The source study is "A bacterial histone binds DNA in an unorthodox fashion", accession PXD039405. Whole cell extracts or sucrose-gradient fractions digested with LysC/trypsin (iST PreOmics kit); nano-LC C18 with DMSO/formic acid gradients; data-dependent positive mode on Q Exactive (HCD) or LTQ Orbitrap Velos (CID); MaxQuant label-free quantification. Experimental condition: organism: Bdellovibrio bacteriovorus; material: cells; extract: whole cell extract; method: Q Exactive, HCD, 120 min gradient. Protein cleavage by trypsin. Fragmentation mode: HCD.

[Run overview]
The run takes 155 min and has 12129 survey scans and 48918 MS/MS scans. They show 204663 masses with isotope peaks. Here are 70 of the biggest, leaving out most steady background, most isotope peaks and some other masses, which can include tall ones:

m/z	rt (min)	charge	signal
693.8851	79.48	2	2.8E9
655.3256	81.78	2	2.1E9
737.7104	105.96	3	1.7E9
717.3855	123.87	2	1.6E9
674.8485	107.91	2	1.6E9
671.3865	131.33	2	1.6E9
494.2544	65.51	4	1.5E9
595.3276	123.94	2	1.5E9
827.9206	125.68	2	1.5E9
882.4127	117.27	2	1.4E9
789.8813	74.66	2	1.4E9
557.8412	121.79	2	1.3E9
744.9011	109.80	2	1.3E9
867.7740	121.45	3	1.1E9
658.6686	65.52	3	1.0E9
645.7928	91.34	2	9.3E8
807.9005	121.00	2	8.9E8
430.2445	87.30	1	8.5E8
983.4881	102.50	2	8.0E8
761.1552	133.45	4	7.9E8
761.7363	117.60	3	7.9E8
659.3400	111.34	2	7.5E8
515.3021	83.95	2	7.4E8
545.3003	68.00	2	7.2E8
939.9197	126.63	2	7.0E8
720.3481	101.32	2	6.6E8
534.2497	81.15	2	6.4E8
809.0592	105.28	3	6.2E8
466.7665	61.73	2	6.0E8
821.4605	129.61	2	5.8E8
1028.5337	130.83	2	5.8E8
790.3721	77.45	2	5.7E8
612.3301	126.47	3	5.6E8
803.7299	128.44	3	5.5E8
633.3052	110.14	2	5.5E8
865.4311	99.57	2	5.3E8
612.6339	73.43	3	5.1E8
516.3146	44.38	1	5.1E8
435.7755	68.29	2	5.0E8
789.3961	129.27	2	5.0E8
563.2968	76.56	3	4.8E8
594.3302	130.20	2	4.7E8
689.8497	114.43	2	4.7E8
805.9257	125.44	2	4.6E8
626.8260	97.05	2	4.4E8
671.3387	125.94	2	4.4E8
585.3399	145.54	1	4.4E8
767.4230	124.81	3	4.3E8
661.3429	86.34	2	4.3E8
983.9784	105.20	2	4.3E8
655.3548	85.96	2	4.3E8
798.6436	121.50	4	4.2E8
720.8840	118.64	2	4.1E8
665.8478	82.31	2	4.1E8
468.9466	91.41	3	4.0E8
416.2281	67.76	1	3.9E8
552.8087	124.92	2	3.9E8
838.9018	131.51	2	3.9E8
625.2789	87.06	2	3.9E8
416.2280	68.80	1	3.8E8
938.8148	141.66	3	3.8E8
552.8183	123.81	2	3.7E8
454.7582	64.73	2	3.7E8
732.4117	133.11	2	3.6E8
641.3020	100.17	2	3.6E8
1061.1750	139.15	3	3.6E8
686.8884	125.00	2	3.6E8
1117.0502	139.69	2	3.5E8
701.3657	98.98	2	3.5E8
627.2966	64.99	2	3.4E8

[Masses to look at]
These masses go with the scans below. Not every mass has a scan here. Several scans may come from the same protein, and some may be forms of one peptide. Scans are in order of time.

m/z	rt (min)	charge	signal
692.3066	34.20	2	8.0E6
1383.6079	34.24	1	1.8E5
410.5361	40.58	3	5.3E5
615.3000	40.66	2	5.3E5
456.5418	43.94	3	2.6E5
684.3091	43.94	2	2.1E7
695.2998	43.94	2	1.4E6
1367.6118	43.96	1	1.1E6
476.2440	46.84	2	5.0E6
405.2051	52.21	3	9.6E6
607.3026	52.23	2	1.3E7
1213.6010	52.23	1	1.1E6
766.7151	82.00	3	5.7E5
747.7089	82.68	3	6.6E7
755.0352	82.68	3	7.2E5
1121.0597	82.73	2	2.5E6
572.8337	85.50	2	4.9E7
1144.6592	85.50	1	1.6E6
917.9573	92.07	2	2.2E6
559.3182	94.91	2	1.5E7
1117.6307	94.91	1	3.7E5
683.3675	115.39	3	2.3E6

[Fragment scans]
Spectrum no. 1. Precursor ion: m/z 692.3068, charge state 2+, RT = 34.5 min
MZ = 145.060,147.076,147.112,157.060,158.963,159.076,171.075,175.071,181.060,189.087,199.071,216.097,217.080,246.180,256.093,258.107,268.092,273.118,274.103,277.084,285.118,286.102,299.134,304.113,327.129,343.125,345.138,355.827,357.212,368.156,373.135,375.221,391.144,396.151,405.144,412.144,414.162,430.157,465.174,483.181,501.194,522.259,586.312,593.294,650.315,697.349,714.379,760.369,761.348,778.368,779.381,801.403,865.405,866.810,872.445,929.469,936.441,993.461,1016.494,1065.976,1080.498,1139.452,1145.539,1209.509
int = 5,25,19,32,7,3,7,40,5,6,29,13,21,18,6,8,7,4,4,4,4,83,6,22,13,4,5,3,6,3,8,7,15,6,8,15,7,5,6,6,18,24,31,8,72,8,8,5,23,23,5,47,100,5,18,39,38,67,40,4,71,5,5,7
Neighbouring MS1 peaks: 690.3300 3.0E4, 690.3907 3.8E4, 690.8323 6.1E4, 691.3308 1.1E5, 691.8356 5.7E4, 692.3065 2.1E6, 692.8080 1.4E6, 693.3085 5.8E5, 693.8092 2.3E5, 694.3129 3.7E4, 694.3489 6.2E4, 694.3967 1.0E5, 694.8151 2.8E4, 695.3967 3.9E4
Best match: SSESGASQGAM[Oxidation]EVK
Estimated confidence: near certain, 99%
From: Methyl-accepting chemotaxis protein (Bd3092, Q6MIQ9)
Fragment ions: 147.11 [y1], 246.18 [y2], 375.22 [y3], 522.26 [y4], 593.29 [y5], 650.32 [y6], 778.37 [y7], 865.41 [y8], 936.44 [y9], 993.46 [y10], 1080.50 [y11], 175.07 [b2], 304.11 [b3], 391.14 [b4], 357.21 [y3-18], 714.38 [y7-64], 760.37 [y7-18], 761.35 [y7-17], 801.40 [y8-64], 872.45 [y9-64], 929.47 [y10-64], 1016.49 [y11-64], 1145.54 [y12-64], 157.06 [b2-18], 286.10 [b3-18], 373.14 [b4-18], 430.16 [b5-18], 501.19 [b6-18], 147.08 [a2], 145.06 [internal-SG], 159.08 [internal-AS], 189.09 [internal-SE-28], 199.07 [internal-SE-18], 216.10 [internal-SQ], 217.08 [internal-SE], 256.09 [internal-ESG-18], 273.12 [internal-SQG], 274.10 [internal-ESG], 277.08 [internal-M[Oxidation]E], 345.14 [internal-ESGA], 405.14 [internal-GAM[Oxidation]E]

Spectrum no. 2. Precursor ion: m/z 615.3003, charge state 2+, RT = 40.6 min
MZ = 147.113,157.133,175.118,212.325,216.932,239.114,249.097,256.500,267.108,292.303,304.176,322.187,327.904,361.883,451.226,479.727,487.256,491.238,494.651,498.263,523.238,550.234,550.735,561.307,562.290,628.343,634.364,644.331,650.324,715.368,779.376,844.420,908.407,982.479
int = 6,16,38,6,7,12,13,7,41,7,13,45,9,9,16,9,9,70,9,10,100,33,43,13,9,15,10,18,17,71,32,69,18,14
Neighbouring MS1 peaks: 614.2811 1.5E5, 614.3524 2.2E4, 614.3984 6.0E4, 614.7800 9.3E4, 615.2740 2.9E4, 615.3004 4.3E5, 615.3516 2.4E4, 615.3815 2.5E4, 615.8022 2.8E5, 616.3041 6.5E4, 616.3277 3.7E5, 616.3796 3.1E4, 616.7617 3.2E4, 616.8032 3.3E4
Best match: AIHEAM[Oxidation]GSLER
Estimated confidence: near certain, 99%
From: Methyl-accepting chemotaxis protein (Bd3092, Q6MIQ9)
Fragment ions: 175.12 [y1], 561.31 [y5], 779.38 [y7], 908.41 [y8], 523.24 [y9^2], 322.19 [b3], 451.23 [b4], 487.26 [y4-17], 644.33 [y6-64], 715.37 [y7-64], 491.24 [y9-64^2], 304.18 [b3-18], 157.13 [a2]

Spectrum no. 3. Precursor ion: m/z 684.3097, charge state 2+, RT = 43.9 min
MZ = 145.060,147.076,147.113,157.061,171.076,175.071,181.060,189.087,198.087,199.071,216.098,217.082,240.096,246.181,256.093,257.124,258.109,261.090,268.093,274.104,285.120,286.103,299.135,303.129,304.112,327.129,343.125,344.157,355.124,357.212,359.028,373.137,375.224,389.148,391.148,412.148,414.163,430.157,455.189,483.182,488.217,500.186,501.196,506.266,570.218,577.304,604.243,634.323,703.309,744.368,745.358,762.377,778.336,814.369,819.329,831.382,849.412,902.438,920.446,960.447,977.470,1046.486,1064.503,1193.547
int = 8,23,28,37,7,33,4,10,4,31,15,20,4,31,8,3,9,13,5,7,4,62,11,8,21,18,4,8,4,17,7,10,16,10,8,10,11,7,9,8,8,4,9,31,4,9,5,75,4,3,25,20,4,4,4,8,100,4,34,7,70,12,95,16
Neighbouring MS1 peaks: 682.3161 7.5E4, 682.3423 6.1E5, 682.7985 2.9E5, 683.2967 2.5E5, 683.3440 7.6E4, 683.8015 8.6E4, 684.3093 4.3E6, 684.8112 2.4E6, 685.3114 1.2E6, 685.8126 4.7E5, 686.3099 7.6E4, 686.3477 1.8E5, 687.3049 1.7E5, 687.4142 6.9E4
Relative to scan 1, the neutral mass is about 15.99 Da lighter. Recurring here: scan 1's b2, b3, b4, y1, y2 and y3. Moved by the same mass: scan 1's y4 to 506.27, y5 to 577.30, y6 to 634.32, y7 to 762.38, y8 to 849.41.
Best match: SSESGASQGAMEVK
Estimated confidence: near certain, 99%
From: Methyl-accepting chemotaxis protein (Bd3092, Q6MIQ9)
Fragment ions: 147.11 [y1], 246.18 [y2], 375.22 [y3], 506.27 [y4], 577.30 [y5], 634.32 [y6], 762.38 [y7], 849.41 [y8], 920.45 [y9], 977.47 [y10], 1064.50 [y11], 1193.55 [y12], 175.07 [b2], 304.11 [b3], 391.15 [b4], 357.21 [y3-18], 744.37 [y7-18], 745.36 [y7-17], 902.44 [y9-18], 960.45 [y10-17], 1046.49 [y11-18], 157.06 [b2-18], 286.10 [b3-18], 373.14 [b4-18], 430.16 [b5-18], 501.20 [b6-18], 147.08 [a2], 145.06 [internal-SG], 189.09 [internal-SE-28], 198.09 [internal-SQ-18], 199.07 [internal-SE-18], 216.10 [internal-SQ], 217.08 [internal-SE], 256.09 [internal-ESG-18], 257.12 [internal-QGA], 261.09 [internal-ME], 274.10 [internal-ESG], 303.13 [internal-SGAS], 344.16 [internal-GASQ], 389.15 [internal-GAME]

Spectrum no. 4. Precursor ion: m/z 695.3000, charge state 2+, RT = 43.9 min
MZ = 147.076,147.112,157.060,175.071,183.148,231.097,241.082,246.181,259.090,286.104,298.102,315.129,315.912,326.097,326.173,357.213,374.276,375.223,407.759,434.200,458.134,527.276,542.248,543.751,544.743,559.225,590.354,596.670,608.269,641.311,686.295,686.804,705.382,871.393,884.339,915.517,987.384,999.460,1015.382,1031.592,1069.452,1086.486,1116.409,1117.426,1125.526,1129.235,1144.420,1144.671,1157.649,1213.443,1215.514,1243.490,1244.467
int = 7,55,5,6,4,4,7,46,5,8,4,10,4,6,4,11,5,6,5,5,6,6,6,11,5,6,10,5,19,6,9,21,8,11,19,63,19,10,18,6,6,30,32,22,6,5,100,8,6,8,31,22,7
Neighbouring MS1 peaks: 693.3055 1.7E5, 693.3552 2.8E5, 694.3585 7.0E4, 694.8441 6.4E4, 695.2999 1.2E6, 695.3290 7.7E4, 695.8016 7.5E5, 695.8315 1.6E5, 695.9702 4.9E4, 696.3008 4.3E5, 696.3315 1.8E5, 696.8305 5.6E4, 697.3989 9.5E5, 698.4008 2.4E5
Best match: none found

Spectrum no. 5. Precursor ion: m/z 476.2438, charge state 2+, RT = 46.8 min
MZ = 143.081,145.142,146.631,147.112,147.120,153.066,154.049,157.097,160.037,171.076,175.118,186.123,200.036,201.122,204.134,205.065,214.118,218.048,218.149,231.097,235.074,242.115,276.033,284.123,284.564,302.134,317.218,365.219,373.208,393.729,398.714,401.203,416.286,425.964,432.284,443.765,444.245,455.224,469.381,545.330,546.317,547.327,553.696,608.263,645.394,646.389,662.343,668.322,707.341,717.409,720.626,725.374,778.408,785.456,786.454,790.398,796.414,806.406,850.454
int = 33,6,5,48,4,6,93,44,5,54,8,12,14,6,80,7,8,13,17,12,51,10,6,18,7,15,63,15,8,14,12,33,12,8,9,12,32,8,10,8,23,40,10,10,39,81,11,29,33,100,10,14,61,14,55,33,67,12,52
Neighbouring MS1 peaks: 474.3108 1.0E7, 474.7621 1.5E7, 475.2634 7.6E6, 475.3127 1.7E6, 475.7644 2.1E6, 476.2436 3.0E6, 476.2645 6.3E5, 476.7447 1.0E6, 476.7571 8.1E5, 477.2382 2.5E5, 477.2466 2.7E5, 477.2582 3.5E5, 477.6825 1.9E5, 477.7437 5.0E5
Best match: SM[Oxidation]ATEVIGK
Estimated confidence: near certain, 99%
From: Methyl-accepting chemotaxis protein (Bd3092, Q6MIQ9)
Fragment ions: 147.11 [y1], 204.13 [y2], 317.22 [y3], 416.29 [y4], 545.33 [y5], 717.41 [y7], 235.07 [b2], 186.12 [y2-18], 171.08 [b2-64], 242.12 [b3-64], 444.25 [p-64^2], 284.12 [internal-ATE-18], 302.13 [internal-ATE], 401.20 [internal-ATEV]

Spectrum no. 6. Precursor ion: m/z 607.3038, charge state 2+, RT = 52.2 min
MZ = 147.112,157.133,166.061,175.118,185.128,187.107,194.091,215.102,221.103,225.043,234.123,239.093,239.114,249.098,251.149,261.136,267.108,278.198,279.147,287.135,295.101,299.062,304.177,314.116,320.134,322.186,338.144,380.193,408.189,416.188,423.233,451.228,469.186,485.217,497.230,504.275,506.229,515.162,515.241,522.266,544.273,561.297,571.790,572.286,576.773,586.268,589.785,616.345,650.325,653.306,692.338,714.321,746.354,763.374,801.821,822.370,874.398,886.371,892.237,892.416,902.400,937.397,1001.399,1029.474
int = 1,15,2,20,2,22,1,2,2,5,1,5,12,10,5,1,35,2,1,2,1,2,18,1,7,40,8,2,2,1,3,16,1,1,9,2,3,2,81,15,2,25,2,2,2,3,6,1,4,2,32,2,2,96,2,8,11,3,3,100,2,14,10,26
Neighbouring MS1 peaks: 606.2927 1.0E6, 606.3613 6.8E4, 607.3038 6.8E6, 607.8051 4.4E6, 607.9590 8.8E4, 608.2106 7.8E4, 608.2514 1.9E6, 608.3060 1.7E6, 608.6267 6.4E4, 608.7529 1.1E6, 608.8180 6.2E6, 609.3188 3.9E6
Compared with scan 2, the neutral mass is about 15.99 Da lighter. Recurring here: that scan's b3, b4, y1 and y5. Moved by the same mass, divided by the ion's charge: scan 2's y7 to 763.37, y8 to 892.42, y9^2 to 515.24.
Best match: AIHEAMGSLER
Estimated confidence: near certain, 99%
From: Methyl-accepting chemotaxis protein (Bd3092, Q6MIQ9)
Fragment ions: 175.12 [y1], 504.28 [y4], 561.30 [y5], 692.34 [y6], 763.37 [y7], 892.42 [y8], 1029.47 [y9], 515.24 [y9^2], 185.13 [b2], 322.19 [b3], 451.23 [b4], 522.27 [b5], 653.31 [b6], 287.14 [y2-17], 544.27 [y5-17], 746.35 [y7-17], 874.40 [y8-18], 304.18 [b3-18], 157.13 [a2], 423.23 [a4], 239.11 [internal-HE-28], 249.10 [internal-HE-18], 251.15 [internal-IH], 267.11 [internal-HE], 320.13 [internal-HEA-18], 338.14 [internal-HEA], 380.19 [internal-IHE], 469.19 [internal-HEAM]
Likely interfering peptide: DVDGDQTYM[Oxidation]R (2+), giving 215.10 [b2], 485.22 [y3], 586.27 [y4], 714.32 [y5], 886.37 [y7], 1001.40 [y8]

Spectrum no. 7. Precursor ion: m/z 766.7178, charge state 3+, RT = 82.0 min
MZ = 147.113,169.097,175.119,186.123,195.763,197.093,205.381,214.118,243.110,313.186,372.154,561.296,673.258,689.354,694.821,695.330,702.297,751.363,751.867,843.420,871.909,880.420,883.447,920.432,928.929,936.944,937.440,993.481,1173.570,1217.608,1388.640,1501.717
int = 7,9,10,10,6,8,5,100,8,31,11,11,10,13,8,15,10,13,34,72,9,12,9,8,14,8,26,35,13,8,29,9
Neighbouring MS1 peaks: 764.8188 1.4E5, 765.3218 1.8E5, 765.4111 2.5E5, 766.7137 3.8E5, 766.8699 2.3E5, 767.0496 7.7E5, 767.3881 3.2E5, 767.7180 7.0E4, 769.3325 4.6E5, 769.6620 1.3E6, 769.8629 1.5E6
Best match: VNVLNQEISETTSH[Carbamidomethyl]QSEGIR
Estimated confidence: toss-up, 40%
From: Methyl-accepting chemotaxis protein (Bd3092, Q6MIQ9), if the peptide is right
Fragment ions: 175.12 [y1], 561.30 [y5], 689.35 [y6], 883.45 [y7], 1388.64 [y12], 694.82 [y12^2], 1501.72 [y13], 751.36 [y13^2], 936.94 [y16^2], 993.48 [y17^2], 214.12 [b2], 313.19 [b3], 197.09 [b2-17], 186.12 [a2], 243.11 [internal-NQ]

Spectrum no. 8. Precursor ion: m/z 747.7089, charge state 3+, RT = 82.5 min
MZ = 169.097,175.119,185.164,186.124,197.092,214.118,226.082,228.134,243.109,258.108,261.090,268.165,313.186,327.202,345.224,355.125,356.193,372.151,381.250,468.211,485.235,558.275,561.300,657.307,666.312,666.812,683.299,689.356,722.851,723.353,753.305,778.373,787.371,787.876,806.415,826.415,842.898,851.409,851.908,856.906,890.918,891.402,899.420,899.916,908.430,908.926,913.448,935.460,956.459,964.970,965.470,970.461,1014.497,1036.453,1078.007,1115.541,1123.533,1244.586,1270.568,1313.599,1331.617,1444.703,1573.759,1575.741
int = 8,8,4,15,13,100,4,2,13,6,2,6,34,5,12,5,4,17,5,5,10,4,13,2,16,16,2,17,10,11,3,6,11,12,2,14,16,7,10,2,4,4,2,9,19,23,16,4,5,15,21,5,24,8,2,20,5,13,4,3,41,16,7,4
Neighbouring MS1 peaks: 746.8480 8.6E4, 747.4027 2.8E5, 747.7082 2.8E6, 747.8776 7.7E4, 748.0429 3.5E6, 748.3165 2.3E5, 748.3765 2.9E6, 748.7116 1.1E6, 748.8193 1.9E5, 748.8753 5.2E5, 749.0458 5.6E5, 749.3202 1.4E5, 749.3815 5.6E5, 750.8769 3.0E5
Best match: VNVLNQEISETTSHQSEGIR
Estimated confidence: near certain, 99%
From: Methyl-accepting chemotaxis protein (Bd3092, Q6MIQ9)
Fragment ions: 175.12 [y1], 345.22 [y3], 561.30 [y5], 689.36 [y6], 826.42 [y7], 913.45 [y8], 1014.50 [y9], 1115.54 [y10], 558.28 [y10^2], 1244.59 [y11], 1331.62 [y12], 666.31 [y12^2], 1444.70 [y13], 722.85 [y13^2], 787.37 [y14^2], 851.41 [y15^2], 908.43 [y16^2], 964.97 [y17^2], 214.12 [b2], 313.19 [b3], 1313.60 [y12-18], 657.31 [y12-18^2], 778.37 [y14-18^2], 842.90 [y15-17^2], 899.42 [y16-18^2], 899.92 [y16-17^2], 956.46 [y17-17^2], 197.09 [b2-17], 186.12 [a2], 228.13 [internal-LN], 243.11 [internal-NQ], 258.11 [internal-QE], 327.20 [internal-NVL], 356.19 [internal-LNQ], 372.15 [internal-NQE], 485.24 [internal-LNQE], 666.81 [y12^2 13C], 723.35 [y13^2 13C], 787.88 [y14^2 13C], 851.91 [y15^2 13C], 908.93 [y16^2 13C], 965.47 [y17^2 13C]

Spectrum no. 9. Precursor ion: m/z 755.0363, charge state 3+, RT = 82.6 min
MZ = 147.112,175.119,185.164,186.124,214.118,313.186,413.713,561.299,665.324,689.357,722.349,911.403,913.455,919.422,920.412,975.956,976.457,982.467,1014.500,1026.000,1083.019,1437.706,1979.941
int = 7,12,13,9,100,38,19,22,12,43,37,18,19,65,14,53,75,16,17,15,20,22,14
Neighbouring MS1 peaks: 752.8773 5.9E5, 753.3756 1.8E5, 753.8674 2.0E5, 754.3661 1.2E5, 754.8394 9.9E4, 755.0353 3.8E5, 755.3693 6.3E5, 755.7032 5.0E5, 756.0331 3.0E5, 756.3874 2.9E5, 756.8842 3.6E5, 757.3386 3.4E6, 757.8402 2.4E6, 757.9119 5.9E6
Best match: VNVLNQEISETTSHQSEGIR plus a sodium ion in place of a proton (+21.982 Da), site not determined
Estimated confidence: toss-up, 40%
From: Methyl-accepting chemotaxis protein (Bd3092, Q6MIQ9), if the peptide is right
Fragment ions: 175.12 [y1], 561.30 [y5], 689.36 [y6], 413.71 [y7^2], 913.46 [y8], 1014.50 [y9], 919.42 [y16^2], 975.96 [y17^2], 214.12 [b2], 313.19 [b3], 1437.71 [b13], 186.12 [a2], 976.46 [y17^2 13C]

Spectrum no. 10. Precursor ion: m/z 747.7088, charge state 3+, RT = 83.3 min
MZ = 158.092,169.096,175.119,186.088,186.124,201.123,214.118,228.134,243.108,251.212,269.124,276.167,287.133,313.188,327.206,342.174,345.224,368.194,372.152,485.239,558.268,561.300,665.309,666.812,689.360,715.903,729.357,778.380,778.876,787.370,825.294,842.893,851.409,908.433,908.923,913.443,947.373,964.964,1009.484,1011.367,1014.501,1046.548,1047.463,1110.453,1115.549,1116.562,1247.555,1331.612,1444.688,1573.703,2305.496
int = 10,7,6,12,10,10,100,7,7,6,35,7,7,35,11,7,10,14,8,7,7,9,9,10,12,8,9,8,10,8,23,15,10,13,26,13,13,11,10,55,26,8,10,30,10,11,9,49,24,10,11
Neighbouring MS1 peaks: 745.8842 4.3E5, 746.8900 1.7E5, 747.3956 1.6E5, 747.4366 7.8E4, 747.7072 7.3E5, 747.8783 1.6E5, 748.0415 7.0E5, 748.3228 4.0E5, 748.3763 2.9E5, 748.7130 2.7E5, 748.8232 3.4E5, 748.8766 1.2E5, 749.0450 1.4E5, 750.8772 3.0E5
Same precursor as scan 8. Shared peaks include that scan's y10, y10^2, y12, y13, y14^2, y15^2, y16^2 and y17^2.
Best match: VNVLNQEISETTSHQSEGIR
Estimated confidence: near certain, 99%
From: Methyl-accepting chemotaxis protein (Bd3092, Q6MIQ9)
Fragment ions: 175.12 [y1], 345.22 [y3], 561.30 [y5], 689.36 [y6], 913.44 [y8], 1014.50 [y9], 1115.55 [y10], 558.27 [y10^2], 1331.61 [y12], 1444.69 [y13], 787.37 [y14^2], 851.41 [y15^2], 908.43 [y16^2], 964.96 [y17^2], 214.12 [b2], 313.19 [b3], 158.09 [y1-17], 778.38 [y14-18^2], 778.88 [y14-17^2], 842.89 [y15-17^2], 186.12 [a2], 201.12 [internal-IS], 228.13 [internal-LN], 243.11 [internal-NQ], 372.15 [internal-NQE], 485.24 [internal-LNQE]

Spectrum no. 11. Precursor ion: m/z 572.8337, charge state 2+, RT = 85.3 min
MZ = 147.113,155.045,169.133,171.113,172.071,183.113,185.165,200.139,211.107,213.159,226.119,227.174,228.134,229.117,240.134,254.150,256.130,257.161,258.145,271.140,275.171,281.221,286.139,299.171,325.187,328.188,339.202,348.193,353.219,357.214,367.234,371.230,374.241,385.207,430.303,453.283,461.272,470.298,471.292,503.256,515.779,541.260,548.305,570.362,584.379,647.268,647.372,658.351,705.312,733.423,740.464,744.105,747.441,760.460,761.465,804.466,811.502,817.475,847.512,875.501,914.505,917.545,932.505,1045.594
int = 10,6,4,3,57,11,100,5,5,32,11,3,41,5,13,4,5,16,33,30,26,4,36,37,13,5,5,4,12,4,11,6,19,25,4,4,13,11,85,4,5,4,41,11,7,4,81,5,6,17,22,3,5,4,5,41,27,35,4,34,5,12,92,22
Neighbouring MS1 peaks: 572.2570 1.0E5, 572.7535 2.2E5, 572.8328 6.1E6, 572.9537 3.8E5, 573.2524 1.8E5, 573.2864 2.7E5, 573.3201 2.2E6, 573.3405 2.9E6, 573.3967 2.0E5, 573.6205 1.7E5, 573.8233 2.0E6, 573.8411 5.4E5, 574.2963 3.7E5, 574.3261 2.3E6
Best match: VLDGIVSSVQK
Estimated confidence: near certain, 99%
From: Methyl-accepting chemotaxis protein (Bd3092, Q6MIQ9)
Fragment ions: 147.11 [y1], 275.17 [y2], 374.24 [y3], 461.27 [y4], 548.31 [y5], 647.37 [y6], 760.46 [y7], 817.48 [y8], 932.51 [y9], 1045.59 [y10], 213.16 [b2], 328.19 [b3], 385.21 [b4], 257.16 [y2-18], 258.15 [y2-17], 357.21 [y3-17], 185.17 [a2], 171.11 [internal-GI], 200.14 [internal-VQ-28], 228.13 [internal-VQ], 229.12 [internal-LD], 286.14 [internal-LDG]
Likely interfering peptide: GNVAGVAM[Oxidation]GLIK (2+), giving 172.07 [b2], 271.14 [b3], 430.30 [y4], 747.44 [y7], 804.47 [y8], 875.50 [y9]

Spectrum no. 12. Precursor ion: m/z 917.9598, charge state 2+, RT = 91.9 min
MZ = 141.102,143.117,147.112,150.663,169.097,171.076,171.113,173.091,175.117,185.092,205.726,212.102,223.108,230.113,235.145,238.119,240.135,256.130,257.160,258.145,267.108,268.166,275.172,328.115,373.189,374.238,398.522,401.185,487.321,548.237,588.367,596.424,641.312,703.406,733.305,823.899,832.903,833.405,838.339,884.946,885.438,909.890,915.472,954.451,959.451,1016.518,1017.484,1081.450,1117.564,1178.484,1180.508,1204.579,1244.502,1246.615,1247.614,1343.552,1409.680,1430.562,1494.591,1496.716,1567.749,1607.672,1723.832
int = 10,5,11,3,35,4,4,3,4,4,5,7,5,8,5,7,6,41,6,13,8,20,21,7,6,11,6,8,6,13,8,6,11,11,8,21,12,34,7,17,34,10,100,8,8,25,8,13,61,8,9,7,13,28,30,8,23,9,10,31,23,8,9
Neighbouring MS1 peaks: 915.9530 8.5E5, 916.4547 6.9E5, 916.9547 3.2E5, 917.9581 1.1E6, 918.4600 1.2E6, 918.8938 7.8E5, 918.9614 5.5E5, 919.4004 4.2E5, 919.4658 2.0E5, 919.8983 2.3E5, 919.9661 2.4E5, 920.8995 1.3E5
Best match: GLPASYETTPDDTLVQK
Estimated confidence: near certain, 99%
From: Outer membrane protein beta-barrel domain-containing protein (Bd3019, Q6MIX6)
Fragment ions: 147.11 [y1], 275.17 [y2], 374.24 [y3], 487.32 [y4], 588.37 [y5], 703.41 [y6], 915.47 [y8], 1016.52 [y9], 1117.56 [y10], 1246.62 [y11], 1409.68 [y12], 1496.72 [y13], 1567.75 [y14], 832.90 [y15^2], 171.11 [b2], 268.17 [b3], 1017.48 [b10], 257.16 [y2-18], 258.15 [y2-17], 823.90 [y15-18^2], 143.12 [a2], 141.10 [internal-PA-28], 169.10 [internal-PA], 238.12 [internal-PAS-18], 256.13 [internal-PAS], 328.12 [internal-PDD], 548.24 [internal-PASYE], 641.31 [internal-PDDTLV], 1247.61 [y11 13C]

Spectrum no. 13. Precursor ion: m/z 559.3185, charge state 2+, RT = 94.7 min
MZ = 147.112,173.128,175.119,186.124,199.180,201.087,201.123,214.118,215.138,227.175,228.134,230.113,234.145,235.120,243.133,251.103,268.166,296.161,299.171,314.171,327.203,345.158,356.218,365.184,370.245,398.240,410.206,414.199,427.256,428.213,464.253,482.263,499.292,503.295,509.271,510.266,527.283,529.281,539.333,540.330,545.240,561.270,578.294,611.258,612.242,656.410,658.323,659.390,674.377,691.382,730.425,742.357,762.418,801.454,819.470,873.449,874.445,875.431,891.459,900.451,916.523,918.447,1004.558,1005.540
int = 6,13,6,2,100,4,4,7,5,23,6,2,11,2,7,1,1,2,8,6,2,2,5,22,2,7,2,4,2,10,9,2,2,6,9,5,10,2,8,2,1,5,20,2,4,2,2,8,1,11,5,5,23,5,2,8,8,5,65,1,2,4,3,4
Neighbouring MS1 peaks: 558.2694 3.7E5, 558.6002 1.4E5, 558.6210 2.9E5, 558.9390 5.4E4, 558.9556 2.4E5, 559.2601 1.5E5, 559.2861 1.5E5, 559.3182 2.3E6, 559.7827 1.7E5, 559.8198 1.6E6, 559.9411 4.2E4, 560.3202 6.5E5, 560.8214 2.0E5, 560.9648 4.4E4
Best match: LIEAINVMSK
Estimated confidence: near certain, 99%
From: Methyl-accepting chemotaxis protein (Bd3092, Q6MIQ9)
Fragment ions: 147.11 [y1], 234.15 [y2], 365.18 [y3], 464.25 [y4], 578.29 [y5], 691.38 [y6], 762.42 [y7], 891.46 [y8], 227.18 [b2], 356.22 [b3], 427.26 [b4], 561.27 [y5-17], 873.45 [y8-18], 199.18 [a2], 186.12 [internal-NV-28], 201.09 [internal-EA], 214.12 [internal-NV], 215.14 [internal-IE-28], 228.13 [internal-IN], 243.13 [internal-IE], 296.16 [internal-IEA-18], 299.17 [internal-AIN], 314.17 [internal-IEA], 327.20 [internal-INV], 345.16 [internal-NVM], 398.24 [internal-AINV], 428.21 [internal-EAIN], 874.45 [y8-18 13C]

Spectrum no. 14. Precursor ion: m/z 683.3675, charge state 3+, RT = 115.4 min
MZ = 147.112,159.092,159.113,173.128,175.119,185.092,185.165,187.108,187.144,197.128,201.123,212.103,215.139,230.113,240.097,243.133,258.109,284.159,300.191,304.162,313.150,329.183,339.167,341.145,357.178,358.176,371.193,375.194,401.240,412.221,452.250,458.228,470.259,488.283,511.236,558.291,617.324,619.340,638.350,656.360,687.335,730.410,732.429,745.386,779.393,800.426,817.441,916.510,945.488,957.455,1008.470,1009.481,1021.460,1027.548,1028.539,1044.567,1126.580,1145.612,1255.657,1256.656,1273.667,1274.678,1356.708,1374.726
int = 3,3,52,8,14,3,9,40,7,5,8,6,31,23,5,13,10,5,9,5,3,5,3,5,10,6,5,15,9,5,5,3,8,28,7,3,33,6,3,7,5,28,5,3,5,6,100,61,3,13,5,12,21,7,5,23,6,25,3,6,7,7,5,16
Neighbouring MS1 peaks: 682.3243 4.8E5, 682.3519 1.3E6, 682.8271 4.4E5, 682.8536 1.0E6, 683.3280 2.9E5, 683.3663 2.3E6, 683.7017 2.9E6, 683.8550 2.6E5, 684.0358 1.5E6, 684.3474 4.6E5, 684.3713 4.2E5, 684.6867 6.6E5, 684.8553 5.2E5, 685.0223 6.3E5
Best match: SVITSSVTQTQVSLELAER
Estimated confidence: near certain, 99%
From: Methyl-accepting chemotaxis protein (Bd3092, Q6MIQ9)
Fragment ions: 175.12 [y1], 304.16 [y2], 375.19 [y3], 488.28 [y4], 617.32 [y5], 730.41 [y6], 817.44 [y7], 916.51 [y8], 1044.57 [y9], 1145.61 [y10], 1273.67 [y11], 1374.73 [y12], 187.11 [b2], 300.19 [b3], 401.24 [b4], 358.18 [y3-17], 1027.55 [y9-17], 1255.66 [y11-18], 1256.66 [y11-17], 1356.71 [y12-18], 470.26 [b5-18], 656.36 [b7-18], 159.11 [a2], 173.13 [internal-VT-28], 187.14 [internal-IT-28], 197.13 [internal-IT-18], 201.12 [internal-VT], 212.10 [internal-TQ-18], 215.14 [internal-IT], 230.11 [internal-TQ], 243.13 [internal-LE], 329.18 [internal-VTQ], 1274.68 [y11 13C]

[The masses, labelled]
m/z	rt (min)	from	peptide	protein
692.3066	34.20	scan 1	SSESGASQGAM[Oxidation]EVK	Methyl-accepting chemotaxis protein (Q6MIQ9)
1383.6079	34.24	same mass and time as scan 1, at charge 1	SSESGASQGAM[Oxidation]EVK	Methyl-accepting chemotaxis protein (Q6MIQ9)
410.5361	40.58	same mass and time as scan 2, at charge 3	AIHEAM[Oxidation]GSLER	Methyl-accepting chemotaxis protein (Q6MIQ9)
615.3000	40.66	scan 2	AIHEAM[Oxidation]GSLER	Methyl-accepting chemotaxis protein (Q6MIQ9)
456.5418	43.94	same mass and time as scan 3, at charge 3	SSESGASQGAMEVK	Methyl-accepting chemotaxis protein (Q6MIQ9)
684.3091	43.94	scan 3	SSESGASQGAMEVK	Methyl-accepting chemotaxis protein (Q6MIQ9)
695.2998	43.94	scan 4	unlabelled	-
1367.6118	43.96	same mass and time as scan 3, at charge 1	SSESGASQGAMEVK	Methyl-accepting chemotaxis protein (Q6MIQ9)
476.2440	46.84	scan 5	SM[Oxidation]ATEVIGK	Methyl-accepting chemotaxis protein (Q6MIQ9)
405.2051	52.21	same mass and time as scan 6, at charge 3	AIHEAMGSLER	Methyl-accepting chemotaxis protein (Q6MIQ9)
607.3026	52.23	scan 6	AIHEAMGSLER	Methyl-accepting chemotaxis protein (Q6MIQ9)
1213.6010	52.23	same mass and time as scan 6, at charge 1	AIHEAMGSLER	Methyl-accepting chemotaxis protein (Q6MIQ9)
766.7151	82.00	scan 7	VNVLNQEISETTSH[Carbamidomethyl]QSEGIR (only a guess)	Methyl-accepting chemotaxis protein (Q6MIQ9), if the peptide is right
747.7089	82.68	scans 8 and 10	VNVLNQEISETTSHQSEGIR	Methyl-accepting chemotaxis protein (Q6MIQ9)
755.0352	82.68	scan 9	VNVLNQEISETTSHQSEGIR plus a sodium ion in place of a proton (+21.982 Da), site not determined (only a guess)	Methyl-accepting chemotaxis protein (Q6MIQ9), if the peptide is right
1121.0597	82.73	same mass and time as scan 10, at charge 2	VNVLNQEISETTSHQSEGIR	Methyl-accepting chemotaxis protein (Q6MIQ9)
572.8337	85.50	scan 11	VLDGIVSSVQK	Methyl-accepting chemotaxis protein (Q6MIQ9)
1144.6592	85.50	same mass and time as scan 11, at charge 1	VLDGIVSSVQK	Methyl-accepting chemotaxis protein (Q6MIQ9)
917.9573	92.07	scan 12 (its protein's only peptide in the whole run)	GLPASYETTPDDTLVQK	Outer membrane protein beta-barrel domain-containing protein (Q6MIX6) (rests on one peptide)
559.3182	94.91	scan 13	LIEAINVMSK	Methyl-accepting chemotaxis protein (Q6MIQ9)
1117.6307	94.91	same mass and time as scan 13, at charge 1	LIEAINVMSK	Methyl-accepting chemotaxis protein (Q6MIQ9)
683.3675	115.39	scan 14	SVITSSVTQTQVSLELAER	Methyl-accepting chemotaxis protein (Q6MIQ9)

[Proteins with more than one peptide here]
- Scans 1, 2, 3, 5, 6, 8, 10, 11, 13 and 14: 7 peptides of Methyl-accepting chemotaxis protein (Bd3092, Q6MIQ9). These scans cover residues 292-305, 307-316, 379-397, 401-442 and 474-482 of its 484 residues. Scans 7 and 9 may belong here too.